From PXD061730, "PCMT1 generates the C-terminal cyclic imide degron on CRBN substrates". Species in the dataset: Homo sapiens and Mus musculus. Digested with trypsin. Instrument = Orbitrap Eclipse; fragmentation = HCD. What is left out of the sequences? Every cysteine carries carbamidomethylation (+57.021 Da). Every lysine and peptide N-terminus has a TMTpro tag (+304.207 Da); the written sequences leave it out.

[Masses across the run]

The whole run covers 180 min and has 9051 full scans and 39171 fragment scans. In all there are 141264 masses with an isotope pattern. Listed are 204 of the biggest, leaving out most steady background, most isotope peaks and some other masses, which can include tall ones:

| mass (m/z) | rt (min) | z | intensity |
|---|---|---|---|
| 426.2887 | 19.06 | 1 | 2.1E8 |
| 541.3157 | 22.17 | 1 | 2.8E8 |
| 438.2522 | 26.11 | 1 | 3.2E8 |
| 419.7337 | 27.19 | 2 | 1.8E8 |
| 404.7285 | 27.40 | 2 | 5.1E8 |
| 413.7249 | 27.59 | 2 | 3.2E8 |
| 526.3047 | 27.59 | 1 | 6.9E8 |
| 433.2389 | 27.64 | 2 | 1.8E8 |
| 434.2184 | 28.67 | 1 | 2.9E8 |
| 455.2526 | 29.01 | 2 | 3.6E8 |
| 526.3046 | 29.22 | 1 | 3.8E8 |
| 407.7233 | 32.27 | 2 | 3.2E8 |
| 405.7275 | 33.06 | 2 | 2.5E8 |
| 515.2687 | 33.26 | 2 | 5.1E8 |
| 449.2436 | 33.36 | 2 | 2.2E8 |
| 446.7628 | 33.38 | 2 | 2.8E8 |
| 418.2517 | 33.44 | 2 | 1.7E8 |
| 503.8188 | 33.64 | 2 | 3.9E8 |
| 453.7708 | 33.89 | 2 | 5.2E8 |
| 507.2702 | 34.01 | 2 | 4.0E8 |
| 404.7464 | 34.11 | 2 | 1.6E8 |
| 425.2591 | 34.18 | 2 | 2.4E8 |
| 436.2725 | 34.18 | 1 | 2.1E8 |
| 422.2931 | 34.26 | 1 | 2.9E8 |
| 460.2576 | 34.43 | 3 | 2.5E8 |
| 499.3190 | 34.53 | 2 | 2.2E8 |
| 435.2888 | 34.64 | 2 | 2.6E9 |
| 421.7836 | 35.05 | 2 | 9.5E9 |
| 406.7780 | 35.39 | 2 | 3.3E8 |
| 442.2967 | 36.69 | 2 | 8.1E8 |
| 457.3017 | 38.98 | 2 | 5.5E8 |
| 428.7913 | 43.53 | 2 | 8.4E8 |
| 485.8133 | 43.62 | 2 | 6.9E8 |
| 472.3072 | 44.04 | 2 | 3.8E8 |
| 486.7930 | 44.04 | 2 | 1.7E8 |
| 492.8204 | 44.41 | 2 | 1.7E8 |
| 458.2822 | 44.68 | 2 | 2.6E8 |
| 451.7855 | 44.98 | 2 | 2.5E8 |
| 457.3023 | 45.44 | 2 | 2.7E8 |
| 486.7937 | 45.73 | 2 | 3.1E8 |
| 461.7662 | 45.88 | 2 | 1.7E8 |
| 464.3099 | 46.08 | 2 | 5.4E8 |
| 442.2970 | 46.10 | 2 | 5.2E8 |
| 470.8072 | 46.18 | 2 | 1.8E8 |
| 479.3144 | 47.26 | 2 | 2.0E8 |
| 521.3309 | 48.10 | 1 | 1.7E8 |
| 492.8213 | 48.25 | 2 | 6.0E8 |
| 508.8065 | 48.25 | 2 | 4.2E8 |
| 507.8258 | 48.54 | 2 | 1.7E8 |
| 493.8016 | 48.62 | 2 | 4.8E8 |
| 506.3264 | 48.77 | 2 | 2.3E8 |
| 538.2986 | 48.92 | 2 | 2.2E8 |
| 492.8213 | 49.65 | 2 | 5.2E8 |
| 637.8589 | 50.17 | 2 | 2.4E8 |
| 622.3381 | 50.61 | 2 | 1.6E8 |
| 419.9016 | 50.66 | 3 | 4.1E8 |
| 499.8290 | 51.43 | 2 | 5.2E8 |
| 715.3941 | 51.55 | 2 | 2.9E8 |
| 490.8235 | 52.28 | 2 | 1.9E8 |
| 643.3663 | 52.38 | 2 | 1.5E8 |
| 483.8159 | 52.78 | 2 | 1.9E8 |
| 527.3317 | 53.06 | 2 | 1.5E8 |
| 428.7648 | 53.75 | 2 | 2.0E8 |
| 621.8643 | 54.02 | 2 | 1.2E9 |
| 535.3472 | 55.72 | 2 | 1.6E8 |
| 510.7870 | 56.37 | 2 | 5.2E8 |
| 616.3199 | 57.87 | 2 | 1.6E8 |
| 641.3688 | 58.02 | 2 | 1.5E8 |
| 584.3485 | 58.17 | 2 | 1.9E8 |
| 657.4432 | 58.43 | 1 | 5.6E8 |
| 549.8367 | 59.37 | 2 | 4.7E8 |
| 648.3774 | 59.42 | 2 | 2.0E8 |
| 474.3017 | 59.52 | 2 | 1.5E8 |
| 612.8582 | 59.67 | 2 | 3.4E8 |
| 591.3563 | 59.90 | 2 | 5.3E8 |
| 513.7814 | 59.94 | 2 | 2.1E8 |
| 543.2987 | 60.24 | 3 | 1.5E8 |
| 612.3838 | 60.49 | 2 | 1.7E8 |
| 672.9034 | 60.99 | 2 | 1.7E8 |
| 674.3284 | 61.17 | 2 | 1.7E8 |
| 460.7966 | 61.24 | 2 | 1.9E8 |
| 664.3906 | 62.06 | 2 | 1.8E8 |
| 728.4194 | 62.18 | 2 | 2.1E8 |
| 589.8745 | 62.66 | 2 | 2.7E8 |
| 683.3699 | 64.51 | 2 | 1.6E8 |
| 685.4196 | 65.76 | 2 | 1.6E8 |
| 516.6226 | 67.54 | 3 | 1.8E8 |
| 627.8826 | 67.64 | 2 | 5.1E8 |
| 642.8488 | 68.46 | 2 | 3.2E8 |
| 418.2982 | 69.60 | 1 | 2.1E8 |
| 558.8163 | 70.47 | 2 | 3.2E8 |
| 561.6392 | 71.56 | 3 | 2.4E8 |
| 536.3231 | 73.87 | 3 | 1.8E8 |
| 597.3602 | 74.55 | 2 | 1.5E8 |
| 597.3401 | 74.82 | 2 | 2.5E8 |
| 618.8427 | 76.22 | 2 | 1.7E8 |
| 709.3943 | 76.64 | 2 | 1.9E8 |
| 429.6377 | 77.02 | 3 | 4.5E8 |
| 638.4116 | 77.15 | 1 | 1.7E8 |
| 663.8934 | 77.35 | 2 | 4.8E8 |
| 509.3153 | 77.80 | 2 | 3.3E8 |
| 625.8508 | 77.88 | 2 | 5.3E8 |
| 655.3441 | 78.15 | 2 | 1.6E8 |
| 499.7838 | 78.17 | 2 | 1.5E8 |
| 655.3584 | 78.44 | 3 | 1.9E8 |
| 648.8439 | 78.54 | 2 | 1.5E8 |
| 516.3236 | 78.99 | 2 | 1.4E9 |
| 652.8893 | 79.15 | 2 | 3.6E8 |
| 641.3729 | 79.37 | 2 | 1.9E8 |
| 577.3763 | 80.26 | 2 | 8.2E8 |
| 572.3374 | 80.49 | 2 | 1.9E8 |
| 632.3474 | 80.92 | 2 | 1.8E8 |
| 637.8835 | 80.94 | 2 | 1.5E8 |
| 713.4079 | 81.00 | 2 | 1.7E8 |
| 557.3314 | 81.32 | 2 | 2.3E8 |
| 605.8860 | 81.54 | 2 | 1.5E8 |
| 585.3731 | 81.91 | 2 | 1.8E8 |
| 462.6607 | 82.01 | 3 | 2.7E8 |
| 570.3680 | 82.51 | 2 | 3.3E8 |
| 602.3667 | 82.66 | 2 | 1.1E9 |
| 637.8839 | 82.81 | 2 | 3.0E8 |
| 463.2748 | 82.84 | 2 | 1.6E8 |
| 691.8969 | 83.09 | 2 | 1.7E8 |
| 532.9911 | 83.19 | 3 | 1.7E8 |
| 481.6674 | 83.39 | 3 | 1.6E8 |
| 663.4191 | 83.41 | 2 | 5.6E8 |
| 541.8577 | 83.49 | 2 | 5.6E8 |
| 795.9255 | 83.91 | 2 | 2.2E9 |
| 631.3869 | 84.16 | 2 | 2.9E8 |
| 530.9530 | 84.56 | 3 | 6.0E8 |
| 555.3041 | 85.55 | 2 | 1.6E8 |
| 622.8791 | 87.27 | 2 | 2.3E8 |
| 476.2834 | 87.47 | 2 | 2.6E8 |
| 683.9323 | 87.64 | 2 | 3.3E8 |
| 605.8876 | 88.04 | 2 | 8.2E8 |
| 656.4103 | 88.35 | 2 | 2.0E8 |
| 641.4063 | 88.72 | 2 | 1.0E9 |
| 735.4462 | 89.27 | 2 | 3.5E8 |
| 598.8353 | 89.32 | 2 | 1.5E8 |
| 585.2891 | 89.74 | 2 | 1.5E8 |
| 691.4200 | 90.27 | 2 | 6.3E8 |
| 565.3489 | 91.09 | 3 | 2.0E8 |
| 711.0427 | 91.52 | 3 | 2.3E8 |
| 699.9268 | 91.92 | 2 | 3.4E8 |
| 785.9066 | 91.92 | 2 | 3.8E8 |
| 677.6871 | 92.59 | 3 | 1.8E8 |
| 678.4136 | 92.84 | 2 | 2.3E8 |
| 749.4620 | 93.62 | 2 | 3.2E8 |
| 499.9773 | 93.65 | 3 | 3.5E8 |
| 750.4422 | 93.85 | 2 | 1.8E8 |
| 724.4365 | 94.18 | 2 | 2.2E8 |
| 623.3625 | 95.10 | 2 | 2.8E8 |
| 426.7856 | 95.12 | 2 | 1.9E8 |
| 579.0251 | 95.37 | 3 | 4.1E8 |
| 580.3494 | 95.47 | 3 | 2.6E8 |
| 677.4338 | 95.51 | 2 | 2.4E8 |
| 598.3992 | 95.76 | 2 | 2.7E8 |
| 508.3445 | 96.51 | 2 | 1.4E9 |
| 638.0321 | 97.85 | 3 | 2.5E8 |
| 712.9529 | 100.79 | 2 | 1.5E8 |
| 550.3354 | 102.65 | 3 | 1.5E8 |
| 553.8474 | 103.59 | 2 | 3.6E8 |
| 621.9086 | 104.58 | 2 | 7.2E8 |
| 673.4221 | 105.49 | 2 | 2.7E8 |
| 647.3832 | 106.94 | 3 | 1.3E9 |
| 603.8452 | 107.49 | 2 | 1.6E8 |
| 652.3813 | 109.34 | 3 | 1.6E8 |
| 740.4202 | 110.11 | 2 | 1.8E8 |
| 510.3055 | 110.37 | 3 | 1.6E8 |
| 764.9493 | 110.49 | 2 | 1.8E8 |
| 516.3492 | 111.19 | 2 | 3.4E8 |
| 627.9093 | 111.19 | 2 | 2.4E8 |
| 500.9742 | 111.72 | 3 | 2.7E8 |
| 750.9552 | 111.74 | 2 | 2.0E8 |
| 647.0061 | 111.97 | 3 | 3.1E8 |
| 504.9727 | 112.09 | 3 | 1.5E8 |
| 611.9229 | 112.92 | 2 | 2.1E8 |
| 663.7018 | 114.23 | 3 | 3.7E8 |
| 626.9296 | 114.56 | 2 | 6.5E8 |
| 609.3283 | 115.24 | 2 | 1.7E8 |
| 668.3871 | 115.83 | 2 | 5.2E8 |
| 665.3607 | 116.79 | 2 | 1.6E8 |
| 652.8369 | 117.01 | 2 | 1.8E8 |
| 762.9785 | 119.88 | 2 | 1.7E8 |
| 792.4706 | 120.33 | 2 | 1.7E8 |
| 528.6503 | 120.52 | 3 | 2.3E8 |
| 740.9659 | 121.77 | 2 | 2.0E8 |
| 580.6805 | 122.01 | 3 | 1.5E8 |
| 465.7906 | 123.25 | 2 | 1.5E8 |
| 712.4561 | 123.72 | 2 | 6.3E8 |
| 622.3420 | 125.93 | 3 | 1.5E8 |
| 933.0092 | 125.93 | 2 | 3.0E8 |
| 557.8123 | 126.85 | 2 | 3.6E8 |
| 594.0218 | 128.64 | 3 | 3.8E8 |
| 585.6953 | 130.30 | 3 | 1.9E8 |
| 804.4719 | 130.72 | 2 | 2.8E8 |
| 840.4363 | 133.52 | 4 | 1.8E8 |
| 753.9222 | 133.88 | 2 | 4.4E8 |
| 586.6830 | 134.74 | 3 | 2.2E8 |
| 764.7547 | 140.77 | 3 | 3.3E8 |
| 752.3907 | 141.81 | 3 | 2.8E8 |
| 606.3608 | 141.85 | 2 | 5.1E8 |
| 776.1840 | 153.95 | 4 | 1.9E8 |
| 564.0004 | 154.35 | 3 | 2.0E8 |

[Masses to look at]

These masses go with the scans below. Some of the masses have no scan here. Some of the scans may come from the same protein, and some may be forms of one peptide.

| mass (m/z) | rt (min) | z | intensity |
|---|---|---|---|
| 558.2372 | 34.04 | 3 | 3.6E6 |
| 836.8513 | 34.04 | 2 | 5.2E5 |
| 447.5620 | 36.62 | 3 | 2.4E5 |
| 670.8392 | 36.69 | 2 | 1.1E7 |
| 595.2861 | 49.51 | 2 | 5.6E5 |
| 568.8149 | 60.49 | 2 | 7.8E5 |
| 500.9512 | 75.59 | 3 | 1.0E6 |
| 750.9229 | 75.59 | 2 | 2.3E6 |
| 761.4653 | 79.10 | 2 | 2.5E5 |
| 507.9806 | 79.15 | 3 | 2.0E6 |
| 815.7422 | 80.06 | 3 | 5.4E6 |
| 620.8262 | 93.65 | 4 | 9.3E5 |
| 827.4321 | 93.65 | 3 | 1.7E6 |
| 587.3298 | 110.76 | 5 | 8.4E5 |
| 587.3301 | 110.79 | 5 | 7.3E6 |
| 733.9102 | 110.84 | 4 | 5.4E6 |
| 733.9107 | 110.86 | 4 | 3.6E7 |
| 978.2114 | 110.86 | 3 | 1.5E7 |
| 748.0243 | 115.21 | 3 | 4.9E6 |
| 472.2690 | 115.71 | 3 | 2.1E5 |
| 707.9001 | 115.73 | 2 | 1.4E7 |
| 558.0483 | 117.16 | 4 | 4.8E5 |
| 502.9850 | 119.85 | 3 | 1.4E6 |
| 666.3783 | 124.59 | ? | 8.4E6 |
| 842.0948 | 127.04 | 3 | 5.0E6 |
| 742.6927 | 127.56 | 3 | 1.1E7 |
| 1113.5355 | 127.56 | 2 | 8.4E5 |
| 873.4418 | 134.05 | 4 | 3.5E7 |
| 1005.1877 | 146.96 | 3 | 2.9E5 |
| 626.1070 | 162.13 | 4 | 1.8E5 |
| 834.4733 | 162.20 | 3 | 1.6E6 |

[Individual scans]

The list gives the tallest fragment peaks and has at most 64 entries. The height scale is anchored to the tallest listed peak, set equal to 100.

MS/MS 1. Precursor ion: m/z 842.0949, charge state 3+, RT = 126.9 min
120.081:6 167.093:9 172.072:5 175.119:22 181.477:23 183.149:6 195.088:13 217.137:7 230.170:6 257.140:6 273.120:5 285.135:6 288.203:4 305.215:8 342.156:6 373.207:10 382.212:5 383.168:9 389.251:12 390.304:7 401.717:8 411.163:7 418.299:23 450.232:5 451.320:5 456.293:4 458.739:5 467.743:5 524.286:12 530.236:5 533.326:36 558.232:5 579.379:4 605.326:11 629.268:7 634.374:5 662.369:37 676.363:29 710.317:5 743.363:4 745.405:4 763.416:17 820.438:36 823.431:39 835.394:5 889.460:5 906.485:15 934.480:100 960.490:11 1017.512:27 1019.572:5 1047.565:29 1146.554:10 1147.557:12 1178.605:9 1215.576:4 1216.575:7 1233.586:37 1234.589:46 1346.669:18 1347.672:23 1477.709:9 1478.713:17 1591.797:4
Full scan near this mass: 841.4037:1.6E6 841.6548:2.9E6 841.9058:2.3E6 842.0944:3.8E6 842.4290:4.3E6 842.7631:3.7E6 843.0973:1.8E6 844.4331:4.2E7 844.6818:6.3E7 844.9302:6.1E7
Fragment ions: 120.081 immonium F, 167.093 GH-CO internal, 172.072 GN internal, 175.119 y1, 195.088 GH internal, 257.140 HF-CO internal, 273.120 TGN internal, 285.135 HF internal, 288.203 y2, 305.215 tag ion, 342.156 GHF internal, 389.251 y3, 390.304 a1, 411.163 SEGH internal, 418.299 b1, 533.326 b2, 605.326 y5, 634.374 a3, 662.369 b3, 676.363 y6, 745.405 b4-H2O, 763.416 b4, 820.438 b5, 823.431 y7, 906.485 a6, 934.480 b6, 960.490 y8, 1017.512 y9, 1019.572 a7, 1047.565 b7, 1146.554 y10, 1147.557 y10 M+1, 1178.605 b8, 1215.576 y11-H2O, 1233.586 y11, 1234.589 y11 M+1, 1346.669 y12, 1347.672 y12 M+1, 1477.709 y13
Suggested sequence: LDETGNLMISEGHFASETIR
P(correct): 0.99
Source protein: Spectrin alpha chain, non-erythrocytic 1 (Sptan1, P16546)

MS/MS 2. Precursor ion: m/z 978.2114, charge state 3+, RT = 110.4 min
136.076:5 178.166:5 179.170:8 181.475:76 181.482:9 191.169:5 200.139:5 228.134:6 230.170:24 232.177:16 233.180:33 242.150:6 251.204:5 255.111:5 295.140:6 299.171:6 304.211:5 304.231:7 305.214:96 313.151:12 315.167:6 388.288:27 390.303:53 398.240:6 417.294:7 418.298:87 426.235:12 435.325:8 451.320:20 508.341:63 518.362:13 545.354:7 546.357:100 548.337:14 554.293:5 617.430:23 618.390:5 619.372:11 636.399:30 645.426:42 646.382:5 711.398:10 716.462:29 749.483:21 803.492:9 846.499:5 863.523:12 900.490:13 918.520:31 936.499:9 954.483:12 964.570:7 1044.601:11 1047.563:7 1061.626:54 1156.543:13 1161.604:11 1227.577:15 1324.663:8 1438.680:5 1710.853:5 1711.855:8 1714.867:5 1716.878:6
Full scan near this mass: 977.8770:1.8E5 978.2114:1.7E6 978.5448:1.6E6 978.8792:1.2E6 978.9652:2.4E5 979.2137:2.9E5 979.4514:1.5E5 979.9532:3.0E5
Fragment ions: 136.076 immonium Y, 200.139 QV-CO internal, 228.134 QV internal, 242.150 LQ internal, 295.140 PTN-H2O internal, 299.171 QVA internal, 305.214 tag ion, 313.151 PTN internal, 390.303 a1, 418.298 b1, 426.235 PTNL internal, 451.320 y1, 508.341 y2, 518.362 a2, 546.357 b2, 548.337 KD internal, 554.293 PTNLQ internal, 617.430 a3, 618.390 y3-H2O, 619.372 y3-NH3, 636.399 y3, 645.426 b3, 711.398 YKD internal, 716.462 b4, 749.483 y4, 803.492 b5, 846.499 y5-NH3, 863.523 y5, 918.520 b6, 936.499 b11(2+), 964.570 y6, 1044.601 y7-NH3, 1047.563 b7, 1061.626 y7, 1161.604 b8, 1324.663 b9
Suggested sequence: LQVASDENYKDPTNLQGK
P(correct): 0.99
Source protein: Spectrin alpha chain, non-erythrocytic 1 (Sptan1, P16546)

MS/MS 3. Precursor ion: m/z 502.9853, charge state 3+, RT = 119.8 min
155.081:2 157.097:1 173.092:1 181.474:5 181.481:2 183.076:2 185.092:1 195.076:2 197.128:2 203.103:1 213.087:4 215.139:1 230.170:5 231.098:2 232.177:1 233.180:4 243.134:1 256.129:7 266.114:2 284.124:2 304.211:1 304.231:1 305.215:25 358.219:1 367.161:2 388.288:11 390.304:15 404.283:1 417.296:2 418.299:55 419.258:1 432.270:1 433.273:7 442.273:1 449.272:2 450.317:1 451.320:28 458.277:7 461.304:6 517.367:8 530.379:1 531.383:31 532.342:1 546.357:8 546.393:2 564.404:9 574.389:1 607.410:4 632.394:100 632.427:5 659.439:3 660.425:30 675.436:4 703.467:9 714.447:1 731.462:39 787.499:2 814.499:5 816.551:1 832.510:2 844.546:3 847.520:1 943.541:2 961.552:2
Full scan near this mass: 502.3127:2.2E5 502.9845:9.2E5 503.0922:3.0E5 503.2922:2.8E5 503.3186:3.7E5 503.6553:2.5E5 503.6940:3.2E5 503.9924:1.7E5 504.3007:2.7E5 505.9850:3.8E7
Fragment ions: nothing assigned
Suggested sequence: unassigned

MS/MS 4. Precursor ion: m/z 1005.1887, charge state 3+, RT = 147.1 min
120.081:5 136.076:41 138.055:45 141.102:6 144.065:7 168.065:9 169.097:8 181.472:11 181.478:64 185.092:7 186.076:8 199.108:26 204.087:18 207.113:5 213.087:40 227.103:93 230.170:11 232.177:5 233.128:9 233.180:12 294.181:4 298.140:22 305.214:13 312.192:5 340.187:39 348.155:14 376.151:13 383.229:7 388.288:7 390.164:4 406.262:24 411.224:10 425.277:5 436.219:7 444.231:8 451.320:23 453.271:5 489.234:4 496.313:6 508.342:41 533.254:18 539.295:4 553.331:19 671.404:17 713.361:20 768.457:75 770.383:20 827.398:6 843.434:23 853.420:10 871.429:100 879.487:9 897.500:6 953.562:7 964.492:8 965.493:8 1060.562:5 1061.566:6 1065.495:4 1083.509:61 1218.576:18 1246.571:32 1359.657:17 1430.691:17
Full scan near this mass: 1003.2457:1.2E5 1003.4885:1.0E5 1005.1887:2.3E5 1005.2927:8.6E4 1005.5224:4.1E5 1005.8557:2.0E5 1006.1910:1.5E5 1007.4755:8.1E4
Fragment ions: 120.081 immonium F, 136.076 immonium Y, 141.102 AP-CO internal, 169.097 AP internal, 185.092 PD-CO internal, 199.108 TP internal, 213.087 PD internal, 227.103 PE internal, 298.140 APE internal, 305.214 tag ion, 340.187 PEI internal, 376.151 PDY internal, 390.164 YQ(deam)P internal, 406.262 b1, 411.224 IAPE internal, 451.320 y1, 453.271 PEII internal, 489.234 PDYI internal, 508.342 y2, 553.331 b2, 671.404 y3, 713.361 b3, 768.457 y4, 770.383 b4, 843.434 a5, 853.420 b5-H2O, 871.429 b5, 897.500 y5, 1060.562 y6, 1061.566 y6 M+1, 1065.495 b7-H2O, 1083.509 b7, 1218.576 a8, 1246.571 b8, 1359.657 b9, 1430.691 b10
Suggested sequence: TFCGTPDYIAPEIIAYQ(deam)PYGK
P(correct): 0.99
Source protein: Protein kinase C gamma type (Prkcg, P63318) (or a close relative)

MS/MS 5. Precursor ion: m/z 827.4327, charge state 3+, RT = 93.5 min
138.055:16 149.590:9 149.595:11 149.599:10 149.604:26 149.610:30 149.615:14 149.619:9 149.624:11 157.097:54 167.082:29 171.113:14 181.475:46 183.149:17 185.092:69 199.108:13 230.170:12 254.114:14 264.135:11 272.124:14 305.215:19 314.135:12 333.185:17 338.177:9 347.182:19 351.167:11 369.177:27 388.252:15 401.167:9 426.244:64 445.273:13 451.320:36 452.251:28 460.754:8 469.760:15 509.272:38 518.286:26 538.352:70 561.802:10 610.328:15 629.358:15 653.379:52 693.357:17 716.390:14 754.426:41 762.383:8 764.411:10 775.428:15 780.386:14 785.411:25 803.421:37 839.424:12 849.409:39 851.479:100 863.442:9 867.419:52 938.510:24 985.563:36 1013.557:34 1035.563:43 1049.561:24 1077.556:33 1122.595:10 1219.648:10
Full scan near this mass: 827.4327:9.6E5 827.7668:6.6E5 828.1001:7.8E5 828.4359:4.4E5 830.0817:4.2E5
Fragment ions: 157.097 PS-CO internal, 167.082 PS-H2O internal, 171.113 PT-CO internal, 185.092 PS internal, 199.108 PT internal, 254.114 PSS-H2O internal, 272.124 PSS internal, 305.215 tag ion, 314.135 PTD internal, 369.177 PSPS internal, 401.167 SPTD internal, 426.244 y5(2+), 445.273 b2-CH4SO, 451.320 y1, 452.251 b1, 460.754 y6-H2O(2+), 469.760 y6(2+), 509.272 b2, 518.286 y7(2+), 538.352 y2, 561.802 y8(2+), 610.328 y9(2+), 629.358 b4-CH4SO, 653.379 y3, 693.357 b4, 716.390 b5-CH4SO, 754.426 y4, 762.383 b5-H2O, 780.386 b5, 803.421 b6-CH4SO, 839.424 a6, 849.409 b6-H2O, 851.479 y5, 867.419 b6, 938.510 y6, 1013.557 b8-CH4SO, 1035.563 y7, 1049.561 a8, 1077.556 b8, 1122.595 y8, 1219.648 y9
Suggested sequence: M(ox)GPSSSPIPSPSPSPTDSK
P(correct): 0.99
Source protein: Protein kinase C gamma type (Prkcg, P63318)

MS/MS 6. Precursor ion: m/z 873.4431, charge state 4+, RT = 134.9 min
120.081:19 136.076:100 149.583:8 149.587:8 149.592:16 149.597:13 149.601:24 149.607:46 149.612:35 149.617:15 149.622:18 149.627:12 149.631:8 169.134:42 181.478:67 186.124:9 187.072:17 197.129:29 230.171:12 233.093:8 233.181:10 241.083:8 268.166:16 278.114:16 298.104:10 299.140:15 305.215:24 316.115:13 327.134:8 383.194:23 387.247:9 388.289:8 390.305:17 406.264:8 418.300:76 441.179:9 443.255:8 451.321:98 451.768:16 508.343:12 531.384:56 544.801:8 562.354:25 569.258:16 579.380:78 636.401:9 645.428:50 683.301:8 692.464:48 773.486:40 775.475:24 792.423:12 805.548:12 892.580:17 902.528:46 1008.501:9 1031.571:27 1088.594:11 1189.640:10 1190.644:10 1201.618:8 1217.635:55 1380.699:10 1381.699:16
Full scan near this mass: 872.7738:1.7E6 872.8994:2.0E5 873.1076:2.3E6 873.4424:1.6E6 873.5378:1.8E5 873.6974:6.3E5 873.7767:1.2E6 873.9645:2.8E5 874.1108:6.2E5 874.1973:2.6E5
Fragment ions: 136.076 immonium Y, 169.134 VP-CO internal, 187.072 EG internal, 197.129 VP internal, 268.166 PVA internal, 278.114 YN internal, 298.104 EEG-H2O internal, 299.140 YY-CO internal, 305.215 tag ion, 316.115 EEG internal, 327.134 YY internal, 383.194 PVAD internal, 390.305 a1, 418.300 b1, 441.179 YYN internal, 451.321 y1, 531.384 b2, 562.354 y2-NH3, 569.258 PVADAD internal, 579.380 y2, 645.428 b3, 692.464 y3, 773.486 b4, 805.548 y4, 892.580 y5, 902.528 b5, 1031.571 b6, 1088.594 b7, 1189.640 a8, 1190.644 a8 M+1, 1217.635 b8, 1380.699 b9, 1381.699 b9 M+1
Suggested sequence: LLNQEEGEYYNVPVADADNCSLLQK
P(correct): 0.99
Source protein: Protein kinase C gamma type (Prkcg, P63318)

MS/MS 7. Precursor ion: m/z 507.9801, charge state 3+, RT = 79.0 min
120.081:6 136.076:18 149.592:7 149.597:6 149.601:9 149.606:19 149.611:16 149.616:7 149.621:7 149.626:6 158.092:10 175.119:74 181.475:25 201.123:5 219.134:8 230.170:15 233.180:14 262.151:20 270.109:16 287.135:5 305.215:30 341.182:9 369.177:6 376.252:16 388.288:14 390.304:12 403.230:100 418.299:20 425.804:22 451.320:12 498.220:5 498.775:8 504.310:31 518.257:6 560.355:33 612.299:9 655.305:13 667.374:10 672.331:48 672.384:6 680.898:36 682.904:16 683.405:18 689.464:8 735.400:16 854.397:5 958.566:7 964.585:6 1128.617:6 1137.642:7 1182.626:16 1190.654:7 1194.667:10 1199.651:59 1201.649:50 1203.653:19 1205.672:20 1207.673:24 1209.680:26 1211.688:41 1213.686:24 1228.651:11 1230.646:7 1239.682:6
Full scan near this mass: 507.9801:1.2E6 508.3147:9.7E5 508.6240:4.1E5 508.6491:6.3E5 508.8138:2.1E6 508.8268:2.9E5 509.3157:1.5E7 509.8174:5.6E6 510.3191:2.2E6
Fragment ions: 158.092 y1-NH3, 175.119 y1, 270.109 PGD internal, 287.135 y2-NH3, 305.215 tag ion, 369.177 PGDV internal, 390.304 a1, 403.230 y3, 418.299 b1, 425.804 b2(2+), 498.220 PGDVE internal, 518.257 y4, 560.355 b5(2+), 655.305 y6-NH3, 672.331 y6
Suggested sequence: LKPGDVER
P(correct): 0.99
Source protein: Protein kinase C gamma type (Prkcg, P63318)

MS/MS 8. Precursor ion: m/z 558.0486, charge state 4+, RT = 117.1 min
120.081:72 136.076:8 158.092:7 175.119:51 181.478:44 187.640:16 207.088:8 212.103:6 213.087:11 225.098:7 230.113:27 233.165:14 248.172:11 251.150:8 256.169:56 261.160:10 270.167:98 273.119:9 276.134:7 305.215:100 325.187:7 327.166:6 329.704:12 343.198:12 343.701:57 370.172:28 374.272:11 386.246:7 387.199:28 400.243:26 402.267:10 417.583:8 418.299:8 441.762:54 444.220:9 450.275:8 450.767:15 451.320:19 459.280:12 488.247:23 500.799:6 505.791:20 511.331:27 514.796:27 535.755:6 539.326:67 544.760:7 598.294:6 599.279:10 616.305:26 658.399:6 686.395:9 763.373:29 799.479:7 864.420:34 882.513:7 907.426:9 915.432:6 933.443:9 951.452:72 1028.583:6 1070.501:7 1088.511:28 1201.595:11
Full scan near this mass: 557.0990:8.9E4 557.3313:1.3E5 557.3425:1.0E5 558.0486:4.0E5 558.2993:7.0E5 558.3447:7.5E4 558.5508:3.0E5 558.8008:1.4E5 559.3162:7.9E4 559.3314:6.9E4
Fragment ions: 120.081 immonium F, 158.092 y1-NH3, 175.119 y1, 207.088 HS-H2O internal, 212.103 TQ-H2O internal, 213.087 PD internal, 225.098 HS internal, 230.113 TQ internal, 251.150 LH internal, 261.160 b2-H2O(2+), 270.167 b2(2+), 273.119 y2-NH3, 276.134 FQ internal, 305.215 tag ion, 325.187 LTQ-H2O internal, 327.166 QTP internal, 343.198 LTQ internal, 343.701 b3(2+), 370.172 y3-NH3, 374.272 a1, 387.199 y3, 400.243 b4(2+), 402.267 b1, 441.762 b5-H2O(2+), 450.767 b5(2+), 488.247 y4, 505.791 b6-H2O(2+), 511.331 a2, 514.796 b6(2+), 535.755 y9-H2O(2+), 539.326 b2, 544.760 y9(2+), 598.294 y5-H2O, 599.279 y5-NH3, 616.305 y5, 658.399 a3, 686.395 b3, 763.373 y6, 799.479 b4, 864.420 y7, 882.513 b5-H2O, 933.443 y8-H2O, 951.452 y8, 1028.583 b6, 1070.501 y9-H2O, 1088.511 y9, 1201.595 y10
Suggested sequence: PHFLTQLHSTFQTPDR
P(correct): 0.99
Source protein: Protein kinase C gamma type (Prkcg, P63318)

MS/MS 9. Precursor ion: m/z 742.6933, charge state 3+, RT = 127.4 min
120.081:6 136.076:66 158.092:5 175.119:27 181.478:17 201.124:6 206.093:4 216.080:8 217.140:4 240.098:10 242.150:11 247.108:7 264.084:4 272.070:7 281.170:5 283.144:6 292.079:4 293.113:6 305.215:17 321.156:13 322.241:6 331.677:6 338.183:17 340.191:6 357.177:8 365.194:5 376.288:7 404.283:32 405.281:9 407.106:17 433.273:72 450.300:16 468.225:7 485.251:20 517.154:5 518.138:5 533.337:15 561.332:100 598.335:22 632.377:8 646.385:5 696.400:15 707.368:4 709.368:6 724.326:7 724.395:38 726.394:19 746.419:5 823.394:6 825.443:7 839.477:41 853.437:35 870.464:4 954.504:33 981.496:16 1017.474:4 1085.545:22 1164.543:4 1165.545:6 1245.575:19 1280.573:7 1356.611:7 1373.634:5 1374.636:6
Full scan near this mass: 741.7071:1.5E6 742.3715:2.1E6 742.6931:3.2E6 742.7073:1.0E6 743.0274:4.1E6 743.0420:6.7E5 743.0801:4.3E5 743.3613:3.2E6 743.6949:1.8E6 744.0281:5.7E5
Fragment ions: 120.081 immonium F, 136.076 immonium Y, 158.092 y1-NH3, 175.119 y1, 242.150 LQ internal, 264.084 CM-CO internal, 292.079 CM internal, 293.113 YE internal, 305.215 tag ion, 321.156 y2-NH3, 338.183 y2, 357.177 DLQ internal, 405.281 a1, 407.106 CMD internal, 433.273 b1, 468.225 y3-NH3, 485.251 y3, 533.337 a2, 561.332 b2, 598.335 y4, 696.400 a3, 707.368 b3-NH3, 709.368 y5-NH3, 724.395 b3, 726.394 y5, 825.443 a4, 839.477 y6, 853.437 b4, 954.504 y7, 981.496 b5, 1085.545 y8, 1245.575 y9, 1356.611 y10-NH3, 1373.634 y10, 1374.636 y10 M+1
Suggested sequence: QQYEQCMDLQLFYR
P(correct): 0.99
Source protein: Spectrin alpha chain, non-erythrocytic 1 (Sptan1, P16546)

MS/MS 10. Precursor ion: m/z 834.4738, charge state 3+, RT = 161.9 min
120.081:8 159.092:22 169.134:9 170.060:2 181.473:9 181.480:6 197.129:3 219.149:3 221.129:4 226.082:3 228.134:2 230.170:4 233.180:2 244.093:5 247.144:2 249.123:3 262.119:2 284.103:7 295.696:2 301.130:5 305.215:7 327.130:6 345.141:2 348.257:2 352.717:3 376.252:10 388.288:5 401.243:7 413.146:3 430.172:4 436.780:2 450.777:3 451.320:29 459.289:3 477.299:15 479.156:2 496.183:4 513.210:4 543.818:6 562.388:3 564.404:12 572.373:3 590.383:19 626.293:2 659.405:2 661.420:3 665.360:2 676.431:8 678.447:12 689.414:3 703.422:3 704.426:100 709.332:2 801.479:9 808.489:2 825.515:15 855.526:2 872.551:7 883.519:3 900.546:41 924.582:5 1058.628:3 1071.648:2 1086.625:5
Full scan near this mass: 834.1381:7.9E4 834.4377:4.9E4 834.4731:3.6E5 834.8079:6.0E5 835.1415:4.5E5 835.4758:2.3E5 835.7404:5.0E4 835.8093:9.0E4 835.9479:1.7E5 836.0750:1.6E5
Fragment ions: 120.081 immonium F, 159.092 immonium W, 169.134 PV-CO internal, 197.129 PV internal, 219.149 FV-CO internal, 221.129 TF-CO internal, 226.082 NE-H2O internal, 228.134 LN internal, 244.093 NE internal, 247.144 FV internal, 249.123 TF internal, 262.119 FN internal, 301.130 WN internal, 305.215 tag ion, 327.130 NET-H2O internal, 345.141 NET internal, 348.257 a1, 376.252 b1, 430.172 WNE internal, 451.320 y1, 459.289 b2-H2O, 477.299 b2, 562.388 a3, 564.404 y2, 572.373 b3-H2O, 590.383 b3, 626.293 PVWNE internal, 661.420 y3-NH3, 676.431 a4, 678.447 y3, 704.426 b4, 801.479 b5, 808.489 y4-NH3, 825.515 y4, 872.551 a6, 883.519 b6-NH3, 900.546 b6, 924.582 y5, 1058.628 a7, 1071.648 y6, 1086.625 b7
Suggested sequence: ATLNPVWNETFVFNLK
P(correct): 0.99
Source protein: Protein kinase C gamma type (Prkcg, P63318)

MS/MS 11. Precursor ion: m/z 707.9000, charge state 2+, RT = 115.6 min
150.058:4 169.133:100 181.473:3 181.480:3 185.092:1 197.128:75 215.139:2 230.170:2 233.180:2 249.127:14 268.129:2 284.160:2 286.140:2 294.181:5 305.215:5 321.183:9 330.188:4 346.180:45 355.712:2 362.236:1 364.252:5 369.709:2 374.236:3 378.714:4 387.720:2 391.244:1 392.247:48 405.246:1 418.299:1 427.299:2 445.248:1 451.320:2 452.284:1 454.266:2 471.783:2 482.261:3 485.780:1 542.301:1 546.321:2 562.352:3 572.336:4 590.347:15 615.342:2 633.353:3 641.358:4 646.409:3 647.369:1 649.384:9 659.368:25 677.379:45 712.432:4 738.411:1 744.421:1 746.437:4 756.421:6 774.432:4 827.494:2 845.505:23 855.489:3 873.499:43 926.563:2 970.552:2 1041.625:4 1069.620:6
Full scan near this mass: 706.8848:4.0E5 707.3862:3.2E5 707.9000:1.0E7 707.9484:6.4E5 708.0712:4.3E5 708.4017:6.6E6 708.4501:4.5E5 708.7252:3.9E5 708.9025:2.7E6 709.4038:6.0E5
Fragment ions: 150.058 y1, 169.133 PV-CO internal, 185.092 SP internal, 197.128 PV internal, 249.127 y2, 268.129 PTS-H2O internal, 284.160 SPV internal, 286.140 PTS internal, 294.181 PVP internal, 305.215 tag ion, 346.180 y3, 364.252 a1, 392.247 b1, 445.248 y4, 482.261 PTSPV internal, 542.301 y5, 562.352 a3, 572.336 b3-H2O, 590.347 b3, 649.384 a4, 659.368 b4-H2O, 677.379 b4, 746.437 a5, 756.421 b5-H2O, 774.432 b5, 845.505 a6, 855.489 b6-H2O, 873.499 b6, 970.552 b7, 1041.625 a8, 1069.620 b8
Suggested sequence: SPTSPVPVPVM
P(correct): 0.99
Source protein: Protein kinase C gamma type (Prkcg, P63318)

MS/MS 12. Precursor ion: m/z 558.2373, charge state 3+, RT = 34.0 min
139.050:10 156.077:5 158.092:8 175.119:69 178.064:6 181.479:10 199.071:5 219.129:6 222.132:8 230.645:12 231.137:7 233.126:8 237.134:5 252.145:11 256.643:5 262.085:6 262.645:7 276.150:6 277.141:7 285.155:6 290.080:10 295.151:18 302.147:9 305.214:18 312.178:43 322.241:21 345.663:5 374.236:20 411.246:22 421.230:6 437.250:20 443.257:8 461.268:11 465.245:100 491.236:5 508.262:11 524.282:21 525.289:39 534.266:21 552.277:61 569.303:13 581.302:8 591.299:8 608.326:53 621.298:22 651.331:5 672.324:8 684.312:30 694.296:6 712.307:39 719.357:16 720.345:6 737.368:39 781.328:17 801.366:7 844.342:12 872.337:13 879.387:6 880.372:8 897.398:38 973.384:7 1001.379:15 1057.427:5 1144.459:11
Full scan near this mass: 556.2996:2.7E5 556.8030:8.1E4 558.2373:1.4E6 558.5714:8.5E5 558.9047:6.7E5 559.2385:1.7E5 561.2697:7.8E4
Fragment ions: 158.092 y1-NH3, 175.119 y1, 237.134 VH internal, 262.085 M(ox)N internal, 290.080 CE internal, 295.151 y2-NH3, 305.214 tag ion, 312.178 y2, 411.246 y3, 437.250 a1, 465.245 b1, 508.262 y4-NH3, 524.282 a2, 525.289 y4, 534.266 b2-H2O, 552.277 b2, 608.326 y5-CH4SO, 672.324 y5, 684.312 a3, 694.296 b3-H2O, 712.307 b3, 737.368 y6-CH4SO, 801.366 y6, 844.342 a4, 872.337 b4, 897.398 y7-CH4SO, 973.384 a5, 1001.379 b5, 1057.427 y8-CH4SO, 1144.459 y9-CH4SO
Suggested sequence: CSCCEM(ox)NVHR
P(correct): 0.99
Source protein: Protein kinase C gamma type (Prkcg, P63318)

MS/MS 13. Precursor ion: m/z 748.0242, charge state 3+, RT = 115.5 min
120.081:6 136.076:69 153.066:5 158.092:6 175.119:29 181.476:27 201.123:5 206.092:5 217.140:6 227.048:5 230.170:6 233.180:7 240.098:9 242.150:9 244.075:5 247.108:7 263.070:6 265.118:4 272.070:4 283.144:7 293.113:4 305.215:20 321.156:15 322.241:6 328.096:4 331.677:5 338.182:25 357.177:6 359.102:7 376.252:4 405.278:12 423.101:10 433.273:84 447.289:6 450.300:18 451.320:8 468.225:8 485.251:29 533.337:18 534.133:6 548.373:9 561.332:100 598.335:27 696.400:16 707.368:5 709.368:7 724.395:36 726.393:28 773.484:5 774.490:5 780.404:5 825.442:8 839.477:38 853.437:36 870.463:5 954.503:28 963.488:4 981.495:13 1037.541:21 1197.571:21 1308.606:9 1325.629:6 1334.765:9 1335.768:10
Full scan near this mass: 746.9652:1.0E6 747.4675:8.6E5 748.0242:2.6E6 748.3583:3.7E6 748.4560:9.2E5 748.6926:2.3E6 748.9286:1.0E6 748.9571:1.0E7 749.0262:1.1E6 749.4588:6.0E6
Against scan 9, this peptide measures about 15.99 Da heavier. The peaks in common include that scan's b5, y1, y2, y3, y4, y5, y6 and y7.
Fragment ions: 120.081 immonium F, 136.076 immonium Y, 158.092 y1-NH3, 175.119 y1, 242.150 LQ internal, 263.070 M(ox)D internal, 265.118 YE-CO internal, 293.113 YE internal, 305.215 tag ion, 321.156 y2-NH3, 338.182 y2, 357.177 DLQ internal, 405.278 a1, 423.101 CM(ox)D internal, 433.273 b1, 468.225 y3-NH3, 485.251 y3, 533.337 a2, 561.332 b2, 598.335 y4, 696.400 a3, 707.368 b3-NH3, 709.368 y5-NH3, 724.395 b3, 726.393 y5, 825.442 a4, 839.477 y6, 853.437 b4, 954.503 y7, 963.488 b5-H2O, 981.495 b5, 1037.541 y8-CH4SO, 1197.571 y9-CH4SO, 1325.629 y10-CH4SO
Suggested sequence: QQYEQCM(ox)DLQLFYR
P(correct): 0.99
Source protein: Spectrin alpha chain, non-erythrocytic 1 (Sptan1, P16546)

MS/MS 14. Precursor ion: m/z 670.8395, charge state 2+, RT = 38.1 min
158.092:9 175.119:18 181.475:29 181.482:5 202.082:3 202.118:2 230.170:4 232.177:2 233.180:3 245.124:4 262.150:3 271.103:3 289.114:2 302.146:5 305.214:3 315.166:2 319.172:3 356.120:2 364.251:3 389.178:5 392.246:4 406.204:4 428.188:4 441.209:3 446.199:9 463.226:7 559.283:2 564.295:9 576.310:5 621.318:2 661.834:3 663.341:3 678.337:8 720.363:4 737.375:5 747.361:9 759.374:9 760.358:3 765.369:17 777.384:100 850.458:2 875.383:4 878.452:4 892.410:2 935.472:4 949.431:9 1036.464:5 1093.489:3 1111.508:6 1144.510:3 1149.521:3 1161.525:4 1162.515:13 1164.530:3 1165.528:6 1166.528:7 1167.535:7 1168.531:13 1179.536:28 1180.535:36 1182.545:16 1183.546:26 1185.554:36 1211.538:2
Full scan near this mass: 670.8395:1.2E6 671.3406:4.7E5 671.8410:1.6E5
Fragment ions: 158.092 y1-NH3, 175.119 y1, 202.082 GGS internal, 245.124 y2-NH3, 262.150 y2, 289.114 GSGS internal, 302.146 y3-NH3, 305.214 tag ion, 315.166 GGSL internal, 319.172 y3, 364.251 a1, 389.178 y4-NH3, 392.246 b1, 406.204 y4, 446.199 y5-NH3, 463.226 y5, 559.283 y6-NH3, 564.295 b3, 576.310 y6, 621.318 b4, 661.834 precursor-H2O(2+), 663.341 y7, 678.337 b5, 720.363 y8, 737.375 a6, 747.361 b6-H2O, 759.374 y9-H2O, 760.358 y9-NH3, 765.369 b6, 777.384 y9, 850.458 a7, 875.383 y10-NH3, 878.452 b7, 892.410 y10, 935.472 b8, 949.431 y11
Suggested sequence: SGDGGSLGSGSR
P(correct): 0.99
Source protein: Protein CDV3 (Cdv3, Q4VAA2)

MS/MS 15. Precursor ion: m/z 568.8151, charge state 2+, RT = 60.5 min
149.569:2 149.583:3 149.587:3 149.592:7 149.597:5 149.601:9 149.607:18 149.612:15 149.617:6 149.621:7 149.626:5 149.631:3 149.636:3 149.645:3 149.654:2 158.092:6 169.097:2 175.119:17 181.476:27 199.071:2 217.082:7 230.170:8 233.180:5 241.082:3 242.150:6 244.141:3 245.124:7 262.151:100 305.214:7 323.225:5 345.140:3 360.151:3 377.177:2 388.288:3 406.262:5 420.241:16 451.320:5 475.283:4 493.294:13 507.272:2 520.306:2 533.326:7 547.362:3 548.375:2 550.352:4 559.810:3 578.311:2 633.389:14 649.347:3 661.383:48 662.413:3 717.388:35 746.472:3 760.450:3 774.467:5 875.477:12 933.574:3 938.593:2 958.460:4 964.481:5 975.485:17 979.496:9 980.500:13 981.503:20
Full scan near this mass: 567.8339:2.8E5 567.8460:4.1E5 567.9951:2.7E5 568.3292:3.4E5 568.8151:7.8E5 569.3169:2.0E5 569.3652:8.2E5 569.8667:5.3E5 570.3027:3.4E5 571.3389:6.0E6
Fragment ions: 158.092 y1-NH3, 175.119 y1, 242.150 LQ internal, 244.141 y2-H2O, 245.124 y2-NH3, 262.151 y2, 305.214 tag ion, 360.151 y3-NH3, 377.177 y3, 420.241 b1, 533.326 b2, 559.810 precursor-H2O(2+), 633.389 a3, 661.383 b3, 717.388 y6, 760.450 b4, 875.477 b5
Suggested sequence: DLQVDSR
P(correct): 0.99
Source protein: Cadherin EGF LAG seven-pass G-type receptor 2 (Celsr2, Q9R0M0)

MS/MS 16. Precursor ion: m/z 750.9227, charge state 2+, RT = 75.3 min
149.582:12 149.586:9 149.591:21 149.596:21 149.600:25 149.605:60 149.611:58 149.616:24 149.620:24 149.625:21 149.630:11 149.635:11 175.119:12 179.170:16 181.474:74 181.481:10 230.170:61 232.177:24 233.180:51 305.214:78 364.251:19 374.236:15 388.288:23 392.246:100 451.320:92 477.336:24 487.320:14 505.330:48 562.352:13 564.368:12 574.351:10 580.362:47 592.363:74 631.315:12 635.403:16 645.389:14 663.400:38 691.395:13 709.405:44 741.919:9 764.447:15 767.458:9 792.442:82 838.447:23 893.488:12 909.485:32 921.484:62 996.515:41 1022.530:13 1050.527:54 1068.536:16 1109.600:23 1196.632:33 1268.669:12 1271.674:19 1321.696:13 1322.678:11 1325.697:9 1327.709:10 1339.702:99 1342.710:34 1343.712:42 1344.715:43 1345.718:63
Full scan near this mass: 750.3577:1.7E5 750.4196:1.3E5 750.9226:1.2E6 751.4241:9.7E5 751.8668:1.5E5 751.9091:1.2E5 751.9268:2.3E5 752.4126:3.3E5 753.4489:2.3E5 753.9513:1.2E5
Fragment ions: 305.214 tag ion, 364.251 a1, 392.246 b1, 451.320 y1, 477.336 a2, 487.320 b2-H2O, 505.330 b2, 562.352 y2-H2O, 564.368 a3, 574.351 b3-H2O, 580.362 y2, 592.363 b3, 635.403 a4, 645.389 b4-H2O, 663.400 b4, 691.395 y3-H2O, 709.405 y3, 741.919 precursor-H2O(2+), 764.447 a5, 792.442 b5, 838.447 y4, 893.488 a6, 909.485 y5, 921.484 b6, 996.515 y6, 1022.530 a7, 1050.527 b7, 1109.600 y7
Suggested sequence: SLSAQ(deam)EEK
P(correct): 0.99
Source protein: Spectrin alpha chain, non-erythrocytic 1 (Sptan1, P16546)

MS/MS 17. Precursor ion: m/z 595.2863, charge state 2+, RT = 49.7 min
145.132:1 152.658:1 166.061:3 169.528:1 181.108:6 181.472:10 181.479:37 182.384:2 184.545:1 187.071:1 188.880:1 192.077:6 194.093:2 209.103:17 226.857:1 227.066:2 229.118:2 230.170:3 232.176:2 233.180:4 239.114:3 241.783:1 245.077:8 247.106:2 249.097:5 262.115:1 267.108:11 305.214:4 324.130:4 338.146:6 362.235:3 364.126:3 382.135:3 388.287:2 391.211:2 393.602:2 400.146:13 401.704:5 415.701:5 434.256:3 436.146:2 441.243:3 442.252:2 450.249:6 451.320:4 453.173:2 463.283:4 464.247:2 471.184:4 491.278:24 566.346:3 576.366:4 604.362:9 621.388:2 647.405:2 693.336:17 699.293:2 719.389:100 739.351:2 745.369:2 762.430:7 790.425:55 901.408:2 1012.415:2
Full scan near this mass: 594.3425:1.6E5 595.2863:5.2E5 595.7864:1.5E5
Fragment ions: 181.108 AH-CO internal, 187.071 DA internal, 209.103 AH internal, 229.118 ID internal, 239.114 HE-CO internal, 245.077 y2-H2O, 249.097 HE-H2O internal, 267.108 HE internal, 305.214 tag ion, 324.130 DAH internal, 338.146 AHE internal, 362.235 b1, 382.135 y3-H2O, 400.146 y3, 453.173 y4-H2O, 463.283 a2, 464.247 b6(2+), 471.184 y4, 491.278 b2, 576.366 a3, 604.362 b3, 699.293 y6, 719.389 b4, 762.430 a5, 790.425 b5
Suggested sequence: GEIDAHED
P(correct): 0.99
Source protein: Spectrin alpha chain, non-erythrocytic 1 (Sptan1, P16546)

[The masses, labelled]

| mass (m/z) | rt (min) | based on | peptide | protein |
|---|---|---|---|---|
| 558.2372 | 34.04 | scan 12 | CSCCEM(ox)NVHR | Prkcg |
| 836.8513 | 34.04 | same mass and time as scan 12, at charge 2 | CSCCEM(ox)NVHR | Prkcg |
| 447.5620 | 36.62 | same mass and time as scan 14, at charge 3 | SGDGGSLGSGSR | Cdv3 |
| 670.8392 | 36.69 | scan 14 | SGDGGSLGSGSR | Cdv3 |
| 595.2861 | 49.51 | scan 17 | GEIDAHED | Sptan1 |
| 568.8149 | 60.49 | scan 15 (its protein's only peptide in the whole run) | DLQVDSR | Celsr2 (rests on one peptide) |
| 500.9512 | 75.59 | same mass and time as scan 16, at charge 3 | SLSAQ(deam)EEK | Sptan1 |
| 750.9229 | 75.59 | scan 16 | SLSAQ(deam)EEK | Sptan1 |
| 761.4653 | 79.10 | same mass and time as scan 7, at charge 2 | LKPGDVER | Prkcg |
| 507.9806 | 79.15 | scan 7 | LKPGDVER | Prkcg |
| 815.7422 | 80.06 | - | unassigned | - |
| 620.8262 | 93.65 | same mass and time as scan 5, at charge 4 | M(ox)GPSSSPIPSPSPSPTDSK | Prkcg |
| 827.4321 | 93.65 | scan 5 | M(ox)GPSSSPIPSPSPSPTDSK | Prkcg |
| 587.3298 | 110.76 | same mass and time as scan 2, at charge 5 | LQVASDENYKDPTNLQGK | Sptan1 |
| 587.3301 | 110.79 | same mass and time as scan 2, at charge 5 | LQVASDENYKDPTNLQGK | Sptan1 |
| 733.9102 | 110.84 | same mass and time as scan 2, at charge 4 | LQVASDENYKDPTNLQGK | Sptan1 |
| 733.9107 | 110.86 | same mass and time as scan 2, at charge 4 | LQVASDENYKDPTNLQGK | Sptan1 |
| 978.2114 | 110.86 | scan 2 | LQVASDENYKDPTNLQGK | Sptan1 |
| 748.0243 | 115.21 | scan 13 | QQYEQCM(ox)DLQLFYR | Sptan1 |
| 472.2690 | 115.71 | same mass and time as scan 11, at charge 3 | SPTSPVPVPVM | Prkcg |
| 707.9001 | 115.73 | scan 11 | SPTSPVPVPVM | Prkcg |
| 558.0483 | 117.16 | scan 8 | PHFLTQLHSTFQTPDR | Prkcg |
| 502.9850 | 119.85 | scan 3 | unassigned | - |
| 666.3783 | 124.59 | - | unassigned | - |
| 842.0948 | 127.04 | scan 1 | LDETGNLMISEGHFASETIR | Sptan1 |
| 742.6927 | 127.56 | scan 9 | QQYEQCMDLQLFYR | Sptan1 |
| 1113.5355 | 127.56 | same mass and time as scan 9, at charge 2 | QQYEQCMDLQLFYR | Sptan1 |
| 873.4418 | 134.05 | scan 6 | LLNQEEGEYYNVPVADADNCSLLQK | Prkcg |
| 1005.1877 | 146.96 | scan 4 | TFCGTPDYIAPEIIAYQ(deam)PYGK | Prkcg (or a close relative) |
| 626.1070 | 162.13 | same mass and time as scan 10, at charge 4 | ATLNPVWNETFVFNLK | Prkcg |
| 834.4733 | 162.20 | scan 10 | ATLNPVWNETFVFNLK | Prkcg |

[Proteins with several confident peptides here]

- Scans 1, 2, 9, 13, 16 and 17: 5 peptides of Spectrin alpha chain, non-erythrocytic 1 (Sptan1, P16546). These scans cover residues 64-81, 102-121, 408-415, 461-474 and 515-522 of its 2472 residues.
- Scans 4, 5, 6, 7, 8, 10, 11 and 12: 8 peptides of Protein kinase C gamma type (Prkcg, P63318). These scans cover residues 131-140, 217-238, 277-301, 317-335, 414-429, 514-534 and 687-697 of its 697 residues. 1 of the peptides could also come from a close relative.